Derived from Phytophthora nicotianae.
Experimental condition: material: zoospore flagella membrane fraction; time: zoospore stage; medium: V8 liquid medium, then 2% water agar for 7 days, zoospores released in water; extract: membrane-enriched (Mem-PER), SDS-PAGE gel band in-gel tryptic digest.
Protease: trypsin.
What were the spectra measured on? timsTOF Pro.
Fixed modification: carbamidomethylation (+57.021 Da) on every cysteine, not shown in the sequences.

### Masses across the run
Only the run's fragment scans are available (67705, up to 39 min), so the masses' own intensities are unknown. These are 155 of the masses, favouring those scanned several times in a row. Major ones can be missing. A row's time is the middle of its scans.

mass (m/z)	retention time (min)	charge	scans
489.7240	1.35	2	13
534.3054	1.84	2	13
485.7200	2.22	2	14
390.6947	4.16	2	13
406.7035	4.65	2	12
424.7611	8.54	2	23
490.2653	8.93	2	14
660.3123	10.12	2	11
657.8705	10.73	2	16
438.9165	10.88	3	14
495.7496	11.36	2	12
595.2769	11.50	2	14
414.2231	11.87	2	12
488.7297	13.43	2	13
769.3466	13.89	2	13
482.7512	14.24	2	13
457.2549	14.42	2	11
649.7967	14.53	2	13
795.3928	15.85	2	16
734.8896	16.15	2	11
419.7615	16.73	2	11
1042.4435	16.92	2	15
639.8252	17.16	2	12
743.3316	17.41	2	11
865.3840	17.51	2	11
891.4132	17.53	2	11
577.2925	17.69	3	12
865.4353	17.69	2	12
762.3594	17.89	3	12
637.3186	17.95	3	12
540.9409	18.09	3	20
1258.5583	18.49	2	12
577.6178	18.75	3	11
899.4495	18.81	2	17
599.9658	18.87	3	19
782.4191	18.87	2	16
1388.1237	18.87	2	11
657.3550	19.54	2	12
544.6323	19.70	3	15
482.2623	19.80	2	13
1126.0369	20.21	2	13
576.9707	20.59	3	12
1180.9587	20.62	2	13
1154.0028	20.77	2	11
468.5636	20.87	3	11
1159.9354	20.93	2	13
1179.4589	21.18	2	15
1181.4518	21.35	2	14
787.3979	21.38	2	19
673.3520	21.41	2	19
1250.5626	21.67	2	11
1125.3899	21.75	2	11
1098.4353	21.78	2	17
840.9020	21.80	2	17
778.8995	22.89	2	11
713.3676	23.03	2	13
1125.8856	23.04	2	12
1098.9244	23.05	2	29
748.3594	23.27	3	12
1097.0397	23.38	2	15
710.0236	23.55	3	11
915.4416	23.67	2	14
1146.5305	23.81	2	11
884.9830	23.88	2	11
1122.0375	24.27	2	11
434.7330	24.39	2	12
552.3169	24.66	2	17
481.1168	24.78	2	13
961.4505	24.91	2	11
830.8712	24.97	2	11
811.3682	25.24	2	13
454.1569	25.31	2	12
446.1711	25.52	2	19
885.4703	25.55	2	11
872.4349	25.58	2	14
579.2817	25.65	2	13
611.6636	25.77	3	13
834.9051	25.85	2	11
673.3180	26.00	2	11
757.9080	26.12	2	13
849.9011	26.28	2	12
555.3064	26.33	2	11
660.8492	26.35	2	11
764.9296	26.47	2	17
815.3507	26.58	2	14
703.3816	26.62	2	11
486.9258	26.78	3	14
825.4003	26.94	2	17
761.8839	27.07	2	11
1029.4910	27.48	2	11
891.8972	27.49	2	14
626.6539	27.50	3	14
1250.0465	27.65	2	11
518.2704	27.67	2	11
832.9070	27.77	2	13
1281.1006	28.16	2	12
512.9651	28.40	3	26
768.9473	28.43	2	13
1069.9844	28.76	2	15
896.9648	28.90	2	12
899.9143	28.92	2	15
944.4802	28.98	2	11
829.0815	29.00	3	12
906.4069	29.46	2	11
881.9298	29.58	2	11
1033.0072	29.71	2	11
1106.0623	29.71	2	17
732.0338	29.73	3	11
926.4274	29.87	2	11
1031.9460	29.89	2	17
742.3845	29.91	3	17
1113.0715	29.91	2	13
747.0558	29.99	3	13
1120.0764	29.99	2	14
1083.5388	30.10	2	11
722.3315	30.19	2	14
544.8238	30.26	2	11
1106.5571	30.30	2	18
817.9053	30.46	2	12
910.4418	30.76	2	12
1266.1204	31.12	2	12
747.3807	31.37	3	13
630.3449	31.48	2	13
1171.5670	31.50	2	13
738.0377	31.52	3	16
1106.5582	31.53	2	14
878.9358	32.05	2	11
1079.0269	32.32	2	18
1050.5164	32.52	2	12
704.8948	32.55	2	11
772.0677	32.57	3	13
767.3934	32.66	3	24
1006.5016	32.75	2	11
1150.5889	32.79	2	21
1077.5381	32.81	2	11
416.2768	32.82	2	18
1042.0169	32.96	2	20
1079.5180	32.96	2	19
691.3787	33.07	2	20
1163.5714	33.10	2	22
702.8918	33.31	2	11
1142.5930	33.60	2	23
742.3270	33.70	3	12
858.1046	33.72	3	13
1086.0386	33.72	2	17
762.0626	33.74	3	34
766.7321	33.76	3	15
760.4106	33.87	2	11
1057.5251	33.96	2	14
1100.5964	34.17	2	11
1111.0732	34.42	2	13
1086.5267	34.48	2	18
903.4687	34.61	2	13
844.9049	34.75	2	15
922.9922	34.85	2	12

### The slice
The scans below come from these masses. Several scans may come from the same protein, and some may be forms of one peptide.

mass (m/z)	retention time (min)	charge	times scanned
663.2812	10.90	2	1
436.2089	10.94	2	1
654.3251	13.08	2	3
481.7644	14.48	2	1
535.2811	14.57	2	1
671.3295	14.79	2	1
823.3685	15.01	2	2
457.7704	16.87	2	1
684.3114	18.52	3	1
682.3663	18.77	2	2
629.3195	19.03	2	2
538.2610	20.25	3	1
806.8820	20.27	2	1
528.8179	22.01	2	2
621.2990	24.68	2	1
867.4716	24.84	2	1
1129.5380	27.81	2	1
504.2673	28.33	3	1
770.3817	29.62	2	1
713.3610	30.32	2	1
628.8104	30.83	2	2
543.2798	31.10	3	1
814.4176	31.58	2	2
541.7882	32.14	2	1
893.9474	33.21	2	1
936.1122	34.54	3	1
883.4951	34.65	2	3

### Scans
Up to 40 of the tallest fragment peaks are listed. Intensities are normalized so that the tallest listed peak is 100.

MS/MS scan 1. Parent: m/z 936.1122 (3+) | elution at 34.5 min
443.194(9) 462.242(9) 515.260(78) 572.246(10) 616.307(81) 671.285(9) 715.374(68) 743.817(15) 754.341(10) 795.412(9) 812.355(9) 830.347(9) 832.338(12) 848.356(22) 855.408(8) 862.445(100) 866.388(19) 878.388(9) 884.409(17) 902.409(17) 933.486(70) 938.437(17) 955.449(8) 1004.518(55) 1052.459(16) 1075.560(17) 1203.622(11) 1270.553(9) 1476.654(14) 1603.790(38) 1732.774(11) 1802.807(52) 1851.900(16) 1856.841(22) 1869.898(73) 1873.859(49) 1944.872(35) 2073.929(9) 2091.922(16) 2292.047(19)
Leading candidate: ASTSNQCVTTGYSFVQAAAFVTPENR 0.90
Annotated peaks: y4 at 515.260, y5 at 616.307, y6 at 715.374, y7 at 862.445, y8 at 933.486, y9 at 1004.518, y10 at 1075.560, y11 at 1203.622, b8 at 848.356, b12 at 1270.553, b17 at 1802.807, b18 at 1873.859, b19 at 1944.872, b20 at 2091.922, b22 at 2292.047, b5-18 at 443.194, b8-18 at 830.347, b18-17 at 1856.841, b20-18 at 2073.929

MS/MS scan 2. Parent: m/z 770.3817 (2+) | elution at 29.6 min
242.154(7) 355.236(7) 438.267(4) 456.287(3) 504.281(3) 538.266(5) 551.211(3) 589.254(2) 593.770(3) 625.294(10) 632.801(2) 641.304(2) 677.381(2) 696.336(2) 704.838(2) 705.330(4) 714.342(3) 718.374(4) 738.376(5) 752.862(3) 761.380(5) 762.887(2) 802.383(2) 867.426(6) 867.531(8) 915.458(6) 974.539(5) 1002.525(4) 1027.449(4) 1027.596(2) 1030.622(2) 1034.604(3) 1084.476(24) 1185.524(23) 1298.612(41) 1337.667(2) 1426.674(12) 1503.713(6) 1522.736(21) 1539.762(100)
Leading candidate: LQLTGCELSTFDR 0.99
Annotated peaks: y4 at 538.266, y5 at 625.294, y6 at 738.376, y7 at 867.426, y8 at 1027.449, y9 at 1084.476, y10 at 1185.524, y11 at 1298.612, y12 at 1426.674, b2 at 242.154, b3 at 355.236, b4 at 456.287, b7 at 802.383, b8 at 915.458, y11-17^2 at 641.304, y12-18^2 at 704.838, y12-17^2 at 705.330, b4-18 at 438.267, p-18^2 at 761.380, p at 1539.762

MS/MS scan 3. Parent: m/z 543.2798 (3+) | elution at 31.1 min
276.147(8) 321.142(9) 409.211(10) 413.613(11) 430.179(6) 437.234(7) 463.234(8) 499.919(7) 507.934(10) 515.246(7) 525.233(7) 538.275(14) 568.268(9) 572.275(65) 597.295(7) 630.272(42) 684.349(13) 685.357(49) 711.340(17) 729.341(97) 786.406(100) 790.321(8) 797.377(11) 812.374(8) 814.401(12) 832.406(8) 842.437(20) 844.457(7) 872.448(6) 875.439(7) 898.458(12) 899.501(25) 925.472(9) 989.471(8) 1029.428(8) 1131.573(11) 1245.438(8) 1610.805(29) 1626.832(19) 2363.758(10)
Leading candidate: DKQEEVLTLYFDK 0.99
Annotated peaks: y3 at 409.211, y4 at 572.275, y5 at 685.357, y6 at 786.406, y7 at 899.501, b5 at 630.272, b6 at 729.341, b7 at 842.437, y11-17^2 at 684.349, b6-18 at 711.340, b8-18 at 925.472, b8-18^2 at 463.234, int. KQEE at 515.246

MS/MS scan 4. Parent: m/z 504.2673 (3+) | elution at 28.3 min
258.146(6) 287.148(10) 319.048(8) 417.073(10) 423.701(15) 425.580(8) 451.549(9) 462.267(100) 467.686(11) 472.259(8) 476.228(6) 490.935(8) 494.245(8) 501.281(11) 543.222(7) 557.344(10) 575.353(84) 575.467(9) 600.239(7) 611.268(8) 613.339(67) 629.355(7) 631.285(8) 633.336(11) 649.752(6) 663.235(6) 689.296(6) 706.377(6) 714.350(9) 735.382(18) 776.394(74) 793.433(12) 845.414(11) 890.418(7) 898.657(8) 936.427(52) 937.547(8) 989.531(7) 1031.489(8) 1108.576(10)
Leading candidate: IRIDDYCLSLSR 0.85; other 0.15
Annotated peaks: y4 at 462.267, y5 at 575.353, y6 at 735.382, b6 at 776.394, b7 at 936.427, y5-18 at 557.344, b8-18 at 1031.489

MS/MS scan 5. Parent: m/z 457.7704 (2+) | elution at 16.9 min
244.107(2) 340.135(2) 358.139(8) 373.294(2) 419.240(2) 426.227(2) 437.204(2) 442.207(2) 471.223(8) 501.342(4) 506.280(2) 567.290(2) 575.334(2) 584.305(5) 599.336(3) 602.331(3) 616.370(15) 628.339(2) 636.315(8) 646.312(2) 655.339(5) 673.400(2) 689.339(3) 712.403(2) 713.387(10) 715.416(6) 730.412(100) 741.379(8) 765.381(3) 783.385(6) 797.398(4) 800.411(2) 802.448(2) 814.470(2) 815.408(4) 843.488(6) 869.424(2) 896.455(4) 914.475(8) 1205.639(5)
Leading candidate: AINDQILK 0.99
Annotated peaks: y4 at 501.342, y5 at 616.370, y6 at 730.412, y7 at 843.488, b6 at 655.339, y5-17 at 599.336, y6-18 at 712.403, y6-17 at 713.387, int. NDQ at 358.139, int. INDQ at 471.223

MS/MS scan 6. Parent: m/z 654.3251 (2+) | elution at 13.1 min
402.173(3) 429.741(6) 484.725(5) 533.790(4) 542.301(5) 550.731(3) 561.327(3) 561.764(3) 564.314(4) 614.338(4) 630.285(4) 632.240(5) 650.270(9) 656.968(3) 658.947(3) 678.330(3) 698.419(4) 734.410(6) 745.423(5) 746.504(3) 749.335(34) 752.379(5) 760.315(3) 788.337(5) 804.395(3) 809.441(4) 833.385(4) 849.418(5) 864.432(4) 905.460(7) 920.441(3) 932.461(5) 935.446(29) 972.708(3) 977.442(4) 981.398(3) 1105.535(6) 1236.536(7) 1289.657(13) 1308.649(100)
Leading candidate: TTGISVVNCSNR 0.90
Annotated peaks: y5 at 650.270, y6 at 749.335, y8 at 935.446, y10 at 1105.535, b9 at 932.461

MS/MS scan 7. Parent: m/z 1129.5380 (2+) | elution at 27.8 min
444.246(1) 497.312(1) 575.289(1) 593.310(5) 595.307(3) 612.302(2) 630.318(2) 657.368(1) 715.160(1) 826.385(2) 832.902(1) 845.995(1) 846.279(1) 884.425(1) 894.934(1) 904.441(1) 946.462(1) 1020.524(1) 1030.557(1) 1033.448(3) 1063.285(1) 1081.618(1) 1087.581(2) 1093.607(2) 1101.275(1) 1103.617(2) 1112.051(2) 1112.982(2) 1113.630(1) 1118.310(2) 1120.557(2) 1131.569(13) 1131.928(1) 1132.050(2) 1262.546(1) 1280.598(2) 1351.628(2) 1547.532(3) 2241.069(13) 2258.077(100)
Leading candidate: GADSSVITNTGNYASGGLPYGTR 0.60; other 0.40
Annotated peaks: y5 at 593.310, b7 at 630.318, b10 at 946.462, b13 at 1280.598, b14 at 1351.628, b7-18 at 612.302, p-18^2 at 1120.557

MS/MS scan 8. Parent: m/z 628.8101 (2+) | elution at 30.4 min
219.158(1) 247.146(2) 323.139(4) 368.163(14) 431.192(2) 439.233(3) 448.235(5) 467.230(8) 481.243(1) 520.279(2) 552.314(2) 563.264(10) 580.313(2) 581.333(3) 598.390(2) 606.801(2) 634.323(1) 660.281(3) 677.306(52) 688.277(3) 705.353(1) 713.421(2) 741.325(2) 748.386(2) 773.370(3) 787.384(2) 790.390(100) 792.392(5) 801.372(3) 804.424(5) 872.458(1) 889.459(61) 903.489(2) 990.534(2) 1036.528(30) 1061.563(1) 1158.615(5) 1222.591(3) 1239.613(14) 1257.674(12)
Leading candidate: GYFVLNDCLR 0.99
Annotated peaks: y3 at 448.235, y4 at 563.264, y5 at 677.306, y6 at 790.390, y7 at 889.459, y8 at 1036.528, b3 at 368.163, b4 at 467.230, b5 at 580.313, y5-17 at 660.281, y6-17 at 773.370, a4 at 439.233, int. FV at 247.146

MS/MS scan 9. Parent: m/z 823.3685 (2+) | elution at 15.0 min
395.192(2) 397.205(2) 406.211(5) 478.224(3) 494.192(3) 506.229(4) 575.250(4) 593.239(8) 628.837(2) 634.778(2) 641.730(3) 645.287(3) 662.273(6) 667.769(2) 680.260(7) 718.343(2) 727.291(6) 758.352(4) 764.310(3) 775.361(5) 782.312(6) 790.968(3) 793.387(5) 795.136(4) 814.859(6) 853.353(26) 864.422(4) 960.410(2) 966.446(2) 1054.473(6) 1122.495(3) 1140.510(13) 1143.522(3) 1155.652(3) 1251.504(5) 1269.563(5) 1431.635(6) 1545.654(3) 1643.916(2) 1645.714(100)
Leading candidate: VDYQSSLATCDGSSR 0.99
Annotated peaks: y4 at 406.211, y7 at 782.312, y8 at 853.353, y9 at 966.446, y11 at 1140.510, y12^2 at 634.778, y13 at 1431.635, b4 at 506.229, b7 at 793.387, b8 at 864.422, y7-18 at 764.310, y11-18 at 1122.495, b5-18 at 575.250, b6-18 at 662.273, b7-18 at 775.361, p-17^2 at 814.859, int. DYQS at 494.192

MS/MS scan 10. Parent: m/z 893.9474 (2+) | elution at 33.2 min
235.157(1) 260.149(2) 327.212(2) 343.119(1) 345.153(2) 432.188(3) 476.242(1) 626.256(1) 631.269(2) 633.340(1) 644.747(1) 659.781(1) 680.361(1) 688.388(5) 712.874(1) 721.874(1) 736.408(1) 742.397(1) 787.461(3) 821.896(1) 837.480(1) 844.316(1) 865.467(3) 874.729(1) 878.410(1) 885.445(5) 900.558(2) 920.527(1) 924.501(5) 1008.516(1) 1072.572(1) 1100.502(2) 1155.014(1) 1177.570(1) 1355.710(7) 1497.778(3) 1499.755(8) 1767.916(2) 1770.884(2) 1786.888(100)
Leading candidate: TWGSPDENLVLVDDVK 0.90
Annotated peaks: y4 at 476.242, y6 at 688.388, y7 at 787.461, y8 at 900.558, y12 at 1355.710, y13^2 at 721.874, y14 at 1499.755, b3 at 345.153, b4 at 432.188, y13-18^2 at 712.874, b6-18 at 626.256, p-17^2 at 885.445, p at 1786.888

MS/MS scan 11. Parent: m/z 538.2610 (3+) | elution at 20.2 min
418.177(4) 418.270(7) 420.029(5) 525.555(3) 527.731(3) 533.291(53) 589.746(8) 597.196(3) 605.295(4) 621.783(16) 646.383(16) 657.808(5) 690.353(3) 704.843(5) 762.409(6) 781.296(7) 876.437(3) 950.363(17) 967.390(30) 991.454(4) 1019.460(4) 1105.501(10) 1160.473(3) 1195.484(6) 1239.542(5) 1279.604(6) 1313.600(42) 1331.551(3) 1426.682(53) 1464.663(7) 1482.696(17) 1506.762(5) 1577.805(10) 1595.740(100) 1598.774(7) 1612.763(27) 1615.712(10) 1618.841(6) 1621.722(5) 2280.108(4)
Leading candidate: WIAHGGDDDIDAISK 0.99
Annotated peaks: y4 at 418.270, y5 at 533.291, y6 at 646.383, y8 at 876.437, y9 at 991.454, y11 at 1105.501, y12^2 at 621.783, y13 at 1313.600, y14 at 1426.682, b9 at 967.390, b11 at 1195.484, y14-18^2 at 704.843, p at 1612.763

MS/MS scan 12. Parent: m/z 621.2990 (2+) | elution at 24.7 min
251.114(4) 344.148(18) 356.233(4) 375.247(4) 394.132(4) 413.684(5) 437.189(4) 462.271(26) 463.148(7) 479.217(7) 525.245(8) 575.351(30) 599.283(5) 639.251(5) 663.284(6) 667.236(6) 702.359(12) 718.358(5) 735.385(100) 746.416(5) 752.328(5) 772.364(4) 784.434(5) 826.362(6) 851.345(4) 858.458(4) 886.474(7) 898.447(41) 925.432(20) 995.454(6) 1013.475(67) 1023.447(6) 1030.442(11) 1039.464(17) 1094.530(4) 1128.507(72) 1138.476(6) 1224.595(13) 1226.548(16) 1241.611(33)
Against scan 4, the neutral mass is about 269.20 Da lighter. Shared peaks include scan 4's y4, y5 and y6. Shifted by that mass: scan 4's b7 to 667.236 (b5 here).
Leading candidate: IDDYCLSLSR 0.99
Annotated peaks: y4 at 462.271, y5 at 575.351, y6 at 735.385, y7 at 898.447, y8 at 1013.475, y9 at 1128.507, b3 at 344.148, b5 at 667.236, y6-17 at 718.358, y8-18 at 995.454, a5 at 639.251, int. YCL at 437.189

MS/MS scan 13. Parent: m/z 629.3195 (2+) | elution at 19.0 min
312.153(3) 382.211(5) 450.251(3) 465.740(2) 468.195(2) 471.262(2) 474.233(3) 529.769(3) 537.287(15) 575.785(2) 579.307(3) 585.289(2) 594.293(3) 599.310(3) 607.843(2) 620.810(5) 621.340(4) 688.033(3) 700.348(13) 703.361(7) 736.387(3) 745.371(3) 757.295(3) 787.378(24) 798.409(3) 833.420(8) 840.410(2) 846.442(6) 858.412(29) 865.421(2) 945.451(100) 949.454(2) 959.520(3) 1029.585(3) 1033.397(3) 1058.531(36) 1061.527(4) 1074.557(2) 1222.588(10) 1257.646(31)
Leading candidate: AQISASYSGAFR 0.99
Annotated peaks: y4 at 450.251, y5 at 537.287, y6 at 700.348, y7 at 787.378, y8 at 858.412, y9 at 945.451, y10 at 1058.531, y10^2 at 529.769, b5 at 471.262, b9 at 865.421, y8-18 at 840.410, y11-17^2 at 585.289, b4-18 at 382.211, b7-18 at 703.361, p-17^2 at 620.810

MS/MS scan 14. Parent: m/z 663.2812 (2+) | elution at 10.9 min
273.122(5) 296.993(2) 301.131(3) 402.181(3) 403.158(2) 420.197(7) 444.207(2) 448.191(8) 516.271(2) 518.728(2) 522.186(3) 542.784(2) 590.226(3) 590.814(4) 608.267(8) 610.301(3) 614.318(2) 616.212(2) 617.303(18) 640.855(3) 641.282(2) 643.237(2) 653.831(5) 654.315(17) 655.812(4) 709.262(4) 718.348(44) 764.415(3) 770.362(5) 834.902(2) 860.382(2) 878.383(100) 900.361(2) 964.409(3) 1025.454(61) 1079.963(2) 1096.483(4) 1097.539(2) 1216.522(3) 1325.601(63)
Leading candidate: GGDAFCTDNAAAR 0.90
Annotated peaks: y6 at 617.303, y7 at 718.348, y8 at 878.383, y9 at 1025.454, y10 at 1096.483, b5 at 448.191, b7 at 709.262, y8-18 at 860.382

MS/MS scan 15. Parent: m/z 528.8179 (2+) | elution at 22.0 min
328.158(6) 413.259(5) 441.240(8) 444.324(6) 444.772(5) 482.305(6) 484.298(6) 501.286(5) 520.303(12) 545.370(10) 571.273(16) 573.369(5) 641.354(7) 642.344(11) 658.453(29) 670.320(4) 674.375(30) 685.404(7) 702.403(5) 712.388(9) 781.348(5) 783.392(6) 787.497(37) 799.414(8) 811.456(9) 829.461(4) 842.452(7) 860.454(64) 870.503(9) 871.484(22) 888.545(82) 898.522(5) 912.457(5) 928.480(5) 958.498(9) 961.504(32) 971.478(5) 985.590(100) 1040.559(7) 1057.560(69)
Leading candidate: APTELTVVVK 0.99
Annotated peaks: y4 at 444.324, y5 at 545.370, y6 at 658.453, y7 at 787.497, y8 at 888.545, y8^2 at 444.772, y9 at 985.590, b7 at 712.388, b8 at 811.456, y9-18^2 at 484.298, p-17^2 at 520.303, int. PTEL at 441.240, int. PTELTV at 641.354

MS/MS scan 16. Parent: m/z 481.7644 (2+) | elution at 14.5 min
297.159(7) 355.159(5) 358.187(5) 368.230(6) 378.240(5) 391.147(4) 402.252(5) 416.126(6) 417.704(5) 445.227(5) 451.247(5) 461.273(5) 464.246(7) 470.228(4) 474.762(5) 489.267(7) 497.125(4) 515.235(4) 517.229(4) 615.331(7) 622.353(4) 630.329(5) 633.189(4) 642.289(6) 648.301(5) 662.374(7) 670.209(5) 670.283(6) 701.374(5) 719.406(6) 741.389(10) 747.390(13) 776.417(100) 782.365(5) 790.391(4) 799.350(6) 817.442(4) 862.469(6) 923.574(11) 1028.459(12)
Leading candidate: none found

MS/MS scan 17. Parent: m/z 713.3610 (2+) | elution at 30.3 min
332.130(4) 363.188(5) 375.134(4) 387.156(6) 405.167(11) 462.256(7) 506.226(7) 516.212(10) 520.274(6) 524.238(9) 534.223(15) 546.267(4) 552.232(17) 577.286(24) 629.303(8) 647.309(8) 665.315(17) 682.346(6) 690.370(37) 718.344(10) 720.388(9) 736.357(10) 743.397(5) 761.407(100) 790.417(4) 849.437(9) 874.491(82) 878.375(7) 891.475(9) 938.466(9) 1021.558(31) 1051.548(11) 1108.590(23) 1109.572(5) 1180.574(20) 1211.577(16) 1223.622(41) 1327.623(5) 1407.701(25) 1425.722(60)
Leading candidate: TTDSFIAIDVDTK 0.99
Annotated peaks: y3 at 363.188, y4 at 462.256, y5 at 577.286, y6 at 690.370, y7 at 761.407, y8 at 874.491, y9 at 1021.558, y10 at 1108.590, y11 at 1223.622, b4 at 405.167, b5 at 552.232, b6 at 665.315, b7 at 736.357, b8 at 849.437, y7-18 at 743.397, b4-18 at 387.156, b5-18 at 534.223, b6-18 at 647.309, b7-18 at 718.344, a5 at 524.238, p at 1425.722

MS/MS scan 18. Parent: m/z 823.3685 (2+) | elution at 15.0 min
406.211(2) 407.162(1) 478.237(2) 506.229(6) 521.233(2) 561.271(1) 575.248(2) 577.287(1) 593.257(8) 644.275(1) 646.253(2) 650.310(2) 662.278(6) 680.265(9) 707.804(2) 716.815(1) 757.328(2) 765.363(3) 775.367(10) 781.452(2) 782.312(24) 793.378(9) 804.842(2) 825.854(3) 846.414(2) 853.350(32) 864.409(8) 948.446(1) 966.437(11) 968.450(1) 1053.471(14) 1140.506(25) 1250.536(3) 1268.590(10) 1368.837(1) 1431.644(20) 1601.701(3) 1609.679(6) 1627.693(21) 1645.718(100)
The same precursor as scan 9 and at about the same time. The peaks in common include scan 9's b7, b8, y4, y7, y8, y9, y11 and y13.
Leading candidate: VDYQSSLATCDGSSR 0.99
Annotated peaks: y4 at 406.211, y5 at 521.233, y7 at 782.312, y8 at 853.350, y9 at 966.437, y10 at 1053.471, y11 at 1140.506, y13 at 1431.644, b4 at 506.229, b5 at 593.257, b7 at 793.378, b8 at 864.409, y12-18 at 1250.536, y13-17^2 at 707.804, b5-18 at 575.248, b6-18 at 662.278, b7-18 at 775.367, b8-18 at 846.414, b9-17 at 948.446, p at 1645.718, int. DYQ at 407.162

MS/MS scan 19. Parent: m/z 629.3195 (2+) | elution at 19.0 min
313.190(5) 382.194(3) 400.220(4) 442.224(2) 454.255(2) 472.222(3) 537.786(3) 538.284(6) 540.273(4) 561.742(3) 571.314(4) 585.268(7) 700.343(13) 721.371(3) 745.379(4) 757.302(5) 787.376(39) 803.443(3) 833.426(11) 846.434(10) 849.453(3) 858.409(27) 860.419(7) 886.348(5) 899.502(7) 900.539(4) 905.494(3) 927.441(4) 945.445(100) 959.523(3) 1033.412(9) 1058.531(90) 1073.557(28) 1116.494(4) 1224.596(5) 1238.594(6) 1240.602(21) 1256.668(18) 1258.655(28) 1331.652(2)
Same precursor as scan 13 and at about the same time. Shared peaks include scan 13's y6, y7, y8, y9 and y10.
Leading candidate: AQISASYSGAFR 0.90
Annotated peaks: y6 at 700.343, y7 at 787.376, y8 at 858.409, y9 at 945.445, y10 at 1058.531, b3 at 313.190, b4 at 400.220, y9-18 at 927.441

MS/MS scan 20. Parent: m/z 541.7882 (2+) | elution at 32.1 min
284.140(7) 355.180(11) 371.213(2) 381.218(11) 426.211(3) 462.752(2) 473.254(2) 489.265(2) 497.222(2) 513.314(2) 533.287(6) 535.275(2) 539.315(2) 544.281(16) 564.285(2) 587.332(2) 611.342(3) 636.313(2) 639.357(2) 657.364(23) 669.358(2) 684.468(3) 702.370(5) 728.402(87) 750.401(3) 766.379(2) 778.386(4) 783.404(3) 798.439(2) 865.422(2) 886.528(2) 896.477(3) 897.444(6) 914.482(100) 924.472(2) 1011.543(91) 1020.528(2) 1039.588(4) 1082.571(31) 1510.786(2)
Leading candidate: APWALYFSK 0.99
Annotated peaks: y3 at 381.218, y4 at 544.281, y5 at 657.364, y6 at 728.402, y7 at 914.482, y8 at 1011.543, b3 at 355.180, b4 at 426.211, b6 at 702.370, y5-18 at 639.357, y7-18 at 896.477, y7-17 at 897.444, p-17^2 at 533.287, p at 1082.571, int. PW at 284.140, int. WAL at 371.213

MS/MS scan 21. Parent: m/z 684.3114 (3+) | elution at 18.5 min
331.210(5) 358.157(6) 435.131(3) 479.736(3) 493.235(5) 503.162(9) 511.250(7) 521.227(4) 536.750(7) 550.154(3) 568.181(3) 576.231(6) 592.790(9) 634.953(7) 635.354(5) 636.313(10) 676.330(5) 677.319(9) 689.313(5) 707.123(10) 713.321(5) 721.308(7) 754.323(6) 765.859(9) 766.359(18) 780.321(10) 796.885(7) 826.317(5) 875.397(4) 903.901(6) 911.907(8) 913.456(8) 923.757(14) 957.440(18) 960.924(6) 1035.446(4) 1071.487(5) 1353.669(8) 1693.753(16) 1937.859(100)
Leading candidate: IDEYCVSLNHGSTEDGVR 0.99
Annotated peaks: y3 at 331.210, y6 at 676.330, y9 at 957.440, y10 at 1071.487, y11^2 at 592.790, y12^2 at 636.313, y14^2 at 765.859, y15 at 1693.753, y16^2 at 911.907, y17 at 1937.859, b3 at 358.157, b4 at 521.227, b6 at 780.321, y13-17 at 1353.669, y13-17^2 at 677.319, y17-17^2 at 960.924, a4 at 493.235

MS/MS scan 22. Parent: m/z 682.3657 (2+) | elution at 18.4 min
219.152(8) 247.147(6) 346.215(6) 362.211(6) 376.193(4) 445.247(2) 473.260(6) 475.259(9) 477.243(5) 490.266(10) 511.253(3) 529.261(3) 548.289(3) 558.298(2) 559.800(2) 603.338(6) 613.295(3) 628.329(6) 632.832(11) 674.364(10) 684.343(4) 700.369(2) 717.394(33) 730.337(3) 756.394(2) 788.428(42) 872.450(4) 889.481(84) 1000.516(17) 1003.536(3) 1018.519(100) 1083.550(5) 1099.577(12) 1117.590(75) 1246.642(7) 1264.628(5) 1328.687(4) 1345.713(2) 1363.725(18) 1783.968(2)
Leading candidate: VFVETANLQSQK 0.99
Annotated peaks: y3 at 362.211, y4 at 490.266, y5 at 603.338, y6 at 717.394, y7 at 788.428, y8 at 889.481, y8^2 at 445.247, y9 at 1018.519, y10 at 1117.590, y11^2 at 632.832, b2 at 247.147, b3 at 346.215, b4 at 475.259, y6-17 at 700.369, y8-17 at 872.450, y9-18 at 1000.516, y10-18 at 1099.577, y11-18 at 1246.642, b5-18 at 558.298, a2 at 219.152, p at 1363.725

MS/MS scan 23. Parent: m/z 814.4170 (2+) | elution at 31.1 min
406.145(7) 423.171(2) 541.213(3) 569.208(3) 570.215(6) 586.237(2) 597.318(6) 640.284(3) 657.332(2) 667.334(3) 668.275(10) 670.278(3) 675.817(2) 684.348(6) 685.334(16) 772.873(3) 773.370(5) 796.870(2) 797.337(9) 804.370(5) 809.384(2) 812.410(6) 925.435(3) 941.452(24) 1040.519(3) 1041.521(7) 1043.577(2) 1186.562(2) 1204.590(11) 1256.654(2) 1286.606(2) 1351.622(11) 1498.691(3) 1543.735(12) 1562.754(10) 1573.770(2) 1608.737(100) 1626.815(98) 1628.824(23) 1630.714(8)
Leading candidate: DKQEEVLTLYFDK 0.60; other 0.40
Annotated peaks: y10 at 1256.654, y5-18 at 667.334, y11-17^2 at 684.348
Probable co-eluting peptide: QFM[Oxidation]YVEQSFFQR/2 at m/z 813.38, with b3 at 423.171, b4 at 586.237, y4 at 597.318, y6 at 812.410, y7 at 941.452, y8 at 1040.519

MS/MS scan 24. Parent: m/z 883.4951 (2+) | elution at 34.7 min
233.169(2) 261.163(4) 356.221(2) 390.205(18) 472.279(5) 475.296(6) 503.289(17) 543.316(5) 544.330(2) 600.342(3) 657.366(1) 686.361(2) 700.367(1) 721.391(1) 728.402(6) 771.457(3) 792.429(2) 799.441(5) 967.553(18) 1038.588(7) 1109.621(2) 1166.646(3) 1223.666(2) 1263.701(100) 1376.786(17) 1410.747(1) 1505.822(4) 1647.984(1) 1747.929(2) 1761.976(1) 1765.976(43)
Leading candidate: FLELPGAAPVEVAPEVK 0.99
Annotated peaks: y4 at 472.279, y5 at 543.316, y9 at 967.553, y10 at 1038.588, y11 at 1109.621, y12 at 1166.646, y13 at 1263.701, y14 at 1376.786, y15 at 1505.822, b2 at 261.163, b3 at 390.205, b4 at 503.289, b5 at 600.342, b6 at 657.366, b7 at 728.402, b8 at 799.441, b12 at 1223.666, a2 at 233.169, a4 at 475.296, p at 1765.976, int. LEL at 356.221

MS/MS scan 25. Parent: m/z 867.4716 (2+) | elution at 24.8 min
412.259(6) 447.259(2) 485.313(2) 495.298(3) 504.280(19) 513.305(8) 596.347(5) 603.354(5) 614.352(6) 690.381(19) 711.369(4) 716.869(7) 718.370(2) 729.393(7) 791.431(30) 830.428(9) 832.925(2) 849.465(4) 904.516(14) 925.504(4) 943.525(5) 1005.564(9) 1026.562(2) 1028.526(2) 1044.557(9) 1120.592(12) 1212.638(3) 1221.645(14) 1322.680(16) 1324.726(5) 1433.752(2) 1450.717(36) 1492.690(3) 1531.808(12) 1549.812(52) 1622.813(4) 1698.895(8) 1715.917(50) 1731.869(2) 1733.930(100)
Leading candidate: AIVQTTDTLTSVGGGSVK 0.99
Annotated peaks: y5 at 447.259, y6 at 504.280, y7 at 603.354, y8 at 690.381, y9 at 791.431, y10 at 904.516, y11 at 1005.564, y12 at 1120.592, y13 at 1221.645, y14 at 1322.680, y16 at 1549.812, b4 at 412.259, b5 at 513.305, b6 at 614.352, b7 at 729.393, b8 at 830.428, b9 at 943.525, b10 at 1044.557, y15-18^2 at 716.869, y16-18 at 1531.808, b5-18 at 495.298, b6-18 at 596.347, b7-18 at 711.369, b9-18 at 925.504, b10-18 at 1026.562, b12-18 at 1212.638, a5 at 485.313, p at 1733.930

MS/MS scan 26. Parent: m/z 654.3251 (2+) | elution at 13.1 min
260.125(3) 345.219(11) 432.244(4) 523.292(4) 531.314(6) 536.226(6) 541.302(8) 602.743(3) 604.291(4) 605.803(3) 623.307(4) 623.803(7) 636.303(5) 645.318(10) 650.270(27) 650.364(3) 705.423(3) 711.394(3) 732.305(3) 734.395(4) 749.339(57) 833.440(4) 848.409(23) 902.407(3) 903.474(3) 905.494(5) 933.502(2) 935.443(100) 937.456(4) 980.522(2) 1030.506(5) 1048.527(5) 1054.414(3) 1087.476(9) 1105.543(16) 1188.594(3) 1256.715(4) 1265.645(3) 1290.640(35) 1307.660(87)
Same precursor as scan 6 and at about the same time. The peaks in common include that scan's y5, y6, y8 and y10.
Leading candidate: TTGISVVNCSNR 0.99
Annotated peaks: y4 at 536.226, y5 at 650.270, y6 at 749.339, y7 at 848.409, y8 at 935.443, y9 at 1048.527, y10 at 1105.543, b3 at 260.125, y6-17 at 732.305, y9-18 at 1030.506, y11-18 at 1188.594, b6-18 at 541.302, p-18^2 at 645.318

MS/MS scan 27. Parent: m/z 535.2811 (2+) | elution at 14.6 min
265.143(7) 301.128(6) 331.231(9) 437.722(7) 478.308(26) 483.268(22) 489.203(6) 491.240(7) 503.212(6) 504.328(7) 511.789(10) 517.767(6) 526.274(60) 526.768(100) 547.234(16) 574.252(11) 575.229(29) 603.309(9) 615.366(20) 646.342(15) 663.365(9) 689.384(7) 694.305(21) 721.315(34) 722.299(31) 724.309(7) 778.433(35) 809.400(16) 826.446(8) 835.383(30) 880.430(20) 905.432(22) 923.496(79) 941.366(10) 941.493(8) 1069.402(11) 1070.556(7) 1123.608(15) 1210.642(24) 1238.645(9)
Leading candidate: QYYHFLAK 0.99
Annotated peaks: y3 at 331.231, y4 at 478.308, y5 at 615.366, y6 at 778.433, y7 at 941.493, b4-18 at 574.252, b4-17 at 575.229, b5-18 at 721.315, b5-17 at 722.299, b6-17 at 835.383, b7-18 at 905.432, p-18^2 at 526.274, p-17^2 at 526.768

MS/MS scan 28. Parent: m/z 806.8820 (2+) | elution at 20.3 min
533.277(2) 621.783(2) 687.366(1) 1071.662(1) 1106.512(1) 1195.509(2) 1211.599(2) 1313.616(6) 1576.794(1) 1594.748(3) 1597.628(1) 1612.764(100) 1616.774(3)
The same neutral mass as scan 11, at another charge and at about the same time. The peaks in common include scan 11's b11, y12^2 and y13.
Leading candidate: WIAHGGDDDIDAISK 0.60; other 0.40
Annotated peaks: y12^2 at 621.783, y13 at 1313.616, b11 at 1195.509, p at 1612.764

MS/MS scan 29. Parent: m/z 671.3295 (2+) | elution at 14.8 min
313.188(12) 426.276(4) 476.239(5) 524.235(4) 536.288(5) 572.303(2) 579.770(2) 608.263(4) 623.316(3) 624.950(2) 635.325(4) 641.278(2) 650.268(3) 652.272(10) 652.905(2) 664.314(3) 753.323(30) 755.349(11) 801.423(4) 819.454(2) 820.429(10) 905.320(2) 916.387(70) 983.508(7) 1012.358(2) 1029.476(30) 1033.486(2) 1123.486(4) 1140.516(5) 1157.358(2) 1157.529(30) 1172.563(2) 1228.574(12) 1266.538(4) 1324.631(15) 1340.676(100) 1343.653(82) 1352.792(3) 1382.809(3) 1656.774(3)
Leading candidate: IAQLYTECSTR 0.99
Annotated peaks: y5 at 652.272, y6 at 753.323, y7 at 916.387, y8 at 1029.476, y9 at 1157.529, y10 at 1228.574, b3 at 313.188, b4 at 426.276, y9-17 at 1140.516, b5-17 at 572.303, b7-18 at 801.423

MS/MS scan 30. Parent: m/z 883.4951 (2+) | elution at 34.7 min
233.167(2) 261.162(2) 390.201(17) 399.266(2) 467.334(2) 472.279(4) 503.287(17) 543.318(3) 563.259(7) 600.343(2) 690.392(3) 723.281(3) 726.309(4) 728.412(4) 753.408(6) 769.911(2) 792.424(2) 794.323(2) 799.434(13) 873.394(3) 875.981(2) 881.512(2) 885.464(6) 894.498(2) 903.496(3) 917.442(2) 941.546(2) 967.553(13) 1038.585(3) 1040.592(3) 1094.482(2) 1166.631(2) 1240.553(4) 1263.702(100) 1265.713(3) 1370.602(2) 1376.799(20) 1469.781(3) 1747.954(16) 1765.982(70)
Same precursor as scan 24 and at about the same time. Recurring here: that scan's b8, y4, y5, y9, y10, y12, y13 and y14.
Leading candidate: FLELPGAAPVEVAPEVK 0.99
Annotated peaks: y4 at 472.279, y5 at 543.318, y9 at 967.553, y10 at 1038.585, y12 at 1166.631, y13 at 1263.702, y14 at 1376.799, y15^2 at 753.408, b2 at 261.162, b3 at 390.201, b4 at 503.287, b5 at 600.343, b7 at 728.412, b8 at 799.434, a2 at 233.167, p at 1765.982

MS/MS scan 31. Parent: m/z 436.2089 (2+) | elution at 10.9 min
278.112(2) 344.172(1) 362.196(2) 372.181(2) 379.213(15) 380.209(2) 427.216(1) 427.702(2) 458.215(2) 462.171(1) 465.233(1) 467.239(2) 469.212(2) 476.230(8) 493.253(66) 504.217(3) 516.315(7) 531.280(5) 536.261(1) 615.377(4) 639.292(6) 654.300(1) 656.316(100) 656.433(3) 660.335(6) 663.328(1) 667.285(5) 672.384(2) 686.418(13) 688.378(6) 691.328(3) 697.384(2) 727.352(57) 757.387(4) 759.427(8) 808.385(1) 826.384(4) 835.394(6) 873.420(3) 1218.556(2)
Leading candidate: GSAYNFGR 0.99
Annotated peaks: y3 at 379.213, y4 at 493.253, y5 at 656.316, y6 at 727.352, y4-17 at 476.230, y5-17 at 639.292, int. YN at 278.112

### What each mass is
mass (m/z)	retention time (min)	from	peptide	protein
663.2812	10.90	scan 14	GGDAFCTDNAAAR	DUF8003 domain-containing protein (W2IMX6)
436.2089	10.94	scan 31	GSAYNFGR	Glucosylceramidase (A0A0W8CLP5)
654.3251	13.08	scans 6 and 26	TTGISVVNCSNR	Organic cation/carnitine transporter 7 (A0A0W8D6N2)
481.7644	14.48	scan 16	unlabelled	-
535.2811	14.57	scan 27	QYYHFLAK	NTF2 domain-containing protein (W2NMB2)
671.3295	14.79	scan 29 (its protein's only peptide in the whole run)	IAQLYTECSTR	Fungal lipase-type domain-containing protein (W2LEP1) (rests on one peptide)
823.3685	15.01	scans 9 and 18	VDYQSSLATCDGSSR	Glucosylceramidase (A0A0W8CLP5)
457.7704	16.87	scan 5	AINDQILK	NTF2 domain-containing protein (W2NMB2)
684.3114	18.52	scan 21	IDEYCVSLNHGSTEDGVR	a variant or close relative of Glucosylceramidase (A0A0W8CLP5)
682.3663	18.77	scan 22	VFVETANLQSQK	Putative auto-transporter adhesin head GIN domain-containing protein (A0A0W8CDG1)
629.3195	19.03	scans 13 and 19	AQISASYSGAFR	DUF8003 domain-containing protein (W2IMX6)
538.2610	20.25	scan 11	WIAHGGDDDIDAISK	Organic cation/carnitine transporter 7 (A0A0W8D6N2)
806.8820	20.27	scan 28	WIAHGGDDDIDAISK (uncertain)	Organic cation/carnitine transporter 7 (A0A0W8D6N2), if the peptide is right
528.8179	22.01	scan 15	APTELTVVVK	Putative auto-transporter adhesin head GIN domain-containing protein (A0A0W8CDG1)
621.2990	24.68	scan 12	IDDYCLSLSR	Glucosylceramidase (A0A0W8CLP5)
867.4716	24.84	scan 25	AIVQTTDTLTSVGGGSVK	Putative auto-transporter adhesin head GIN domain-containing protein (A0A0W8CDG1)
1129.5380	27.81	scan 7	GADSSVITNTGNYASGGLPYGTR (uncertain)	DUF8003 domain-containing protein (W2IMX6), if the peptide is right
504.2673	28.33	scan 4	IRIDDYCLSLSR	Glucosylceramidase (A0A0W8CLP5)
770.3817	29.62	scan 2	LQLTGCELSTFDR	DUF8003 domain-containing protein (W2IMX6)
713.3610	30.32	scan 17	TTDSFIAIDVDTK	Glucosylceramidase (A0A0W8CLP5)
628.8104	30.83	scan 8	GYFVLNDCLR	NTF2 domain-containing protein (W2NMB2)
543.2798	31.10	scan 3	DKQEEVLTLYFDK	Glucosylceramidase (A0A0W8CLP5)
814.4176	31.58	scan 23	DKQEEVLTLYFDK (uncertain)	Glucosylceramidase (A0A0W8CLP5), if the peptide is right
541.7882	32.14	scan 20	APWALYFSK	Glucosylceramidase (A0A0W8CLP5)
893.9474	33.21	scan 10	TWGSPDENLVLVDDVK	Organic cation/carnitine transporter 7 (A0A0W8D6N2)
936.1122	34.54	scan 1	ASTSNQCVTTGYSFVQAAAFVTPENR	Glucosylceramidase (A0A0W8CLP5)
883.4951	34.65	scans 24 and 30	FLELPGAAPVEVAPEVK	NTF2 domain-containing protein (W2NMB2)

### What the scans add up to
- Scans 1, 3, 4, 9, 12, 17, 18, 20, 21 and 31: 9 peptides of Glucosylceramidase (AM587_10014030, A0A0W8CLP5) or of its close relatives. Scan 23 may belong here too.
- Scans 2, 13, 14 and 19: 3 peptides of DUF8003 domain-containing protein (L916_12935, W2IMX6). These scans cover residues 183-194, 376-388 and 998-1010 of its 1909 residues. Scan 7 may belong here too.
- Scans 5, 8, 24, 27 and 30: 4 peptides of NTF2 domain-containing protein (L914_06101, W2NMB2). These scans cover residues 28-35, 67-74 and 130-156 of its 500 residues.
- Scans 6, 10, 11 and 26: 3 peptides of Organic cation/carnitine transporter 7 (AM587_10017564, A0A0W8D6N2). These scans cover residues 15-30, 453-464 and 504-518 of its 569 residues. Scan 28 may belong here too.
- Scans 15, 22 and 25: 3 peptides of Putative auto-transporter adhesin head GIN domain-containing protein (AM587_10015589, A0A0W8CDG1). These scans cover residues 640-651, 703-720 and 761-770 of its 844 residues.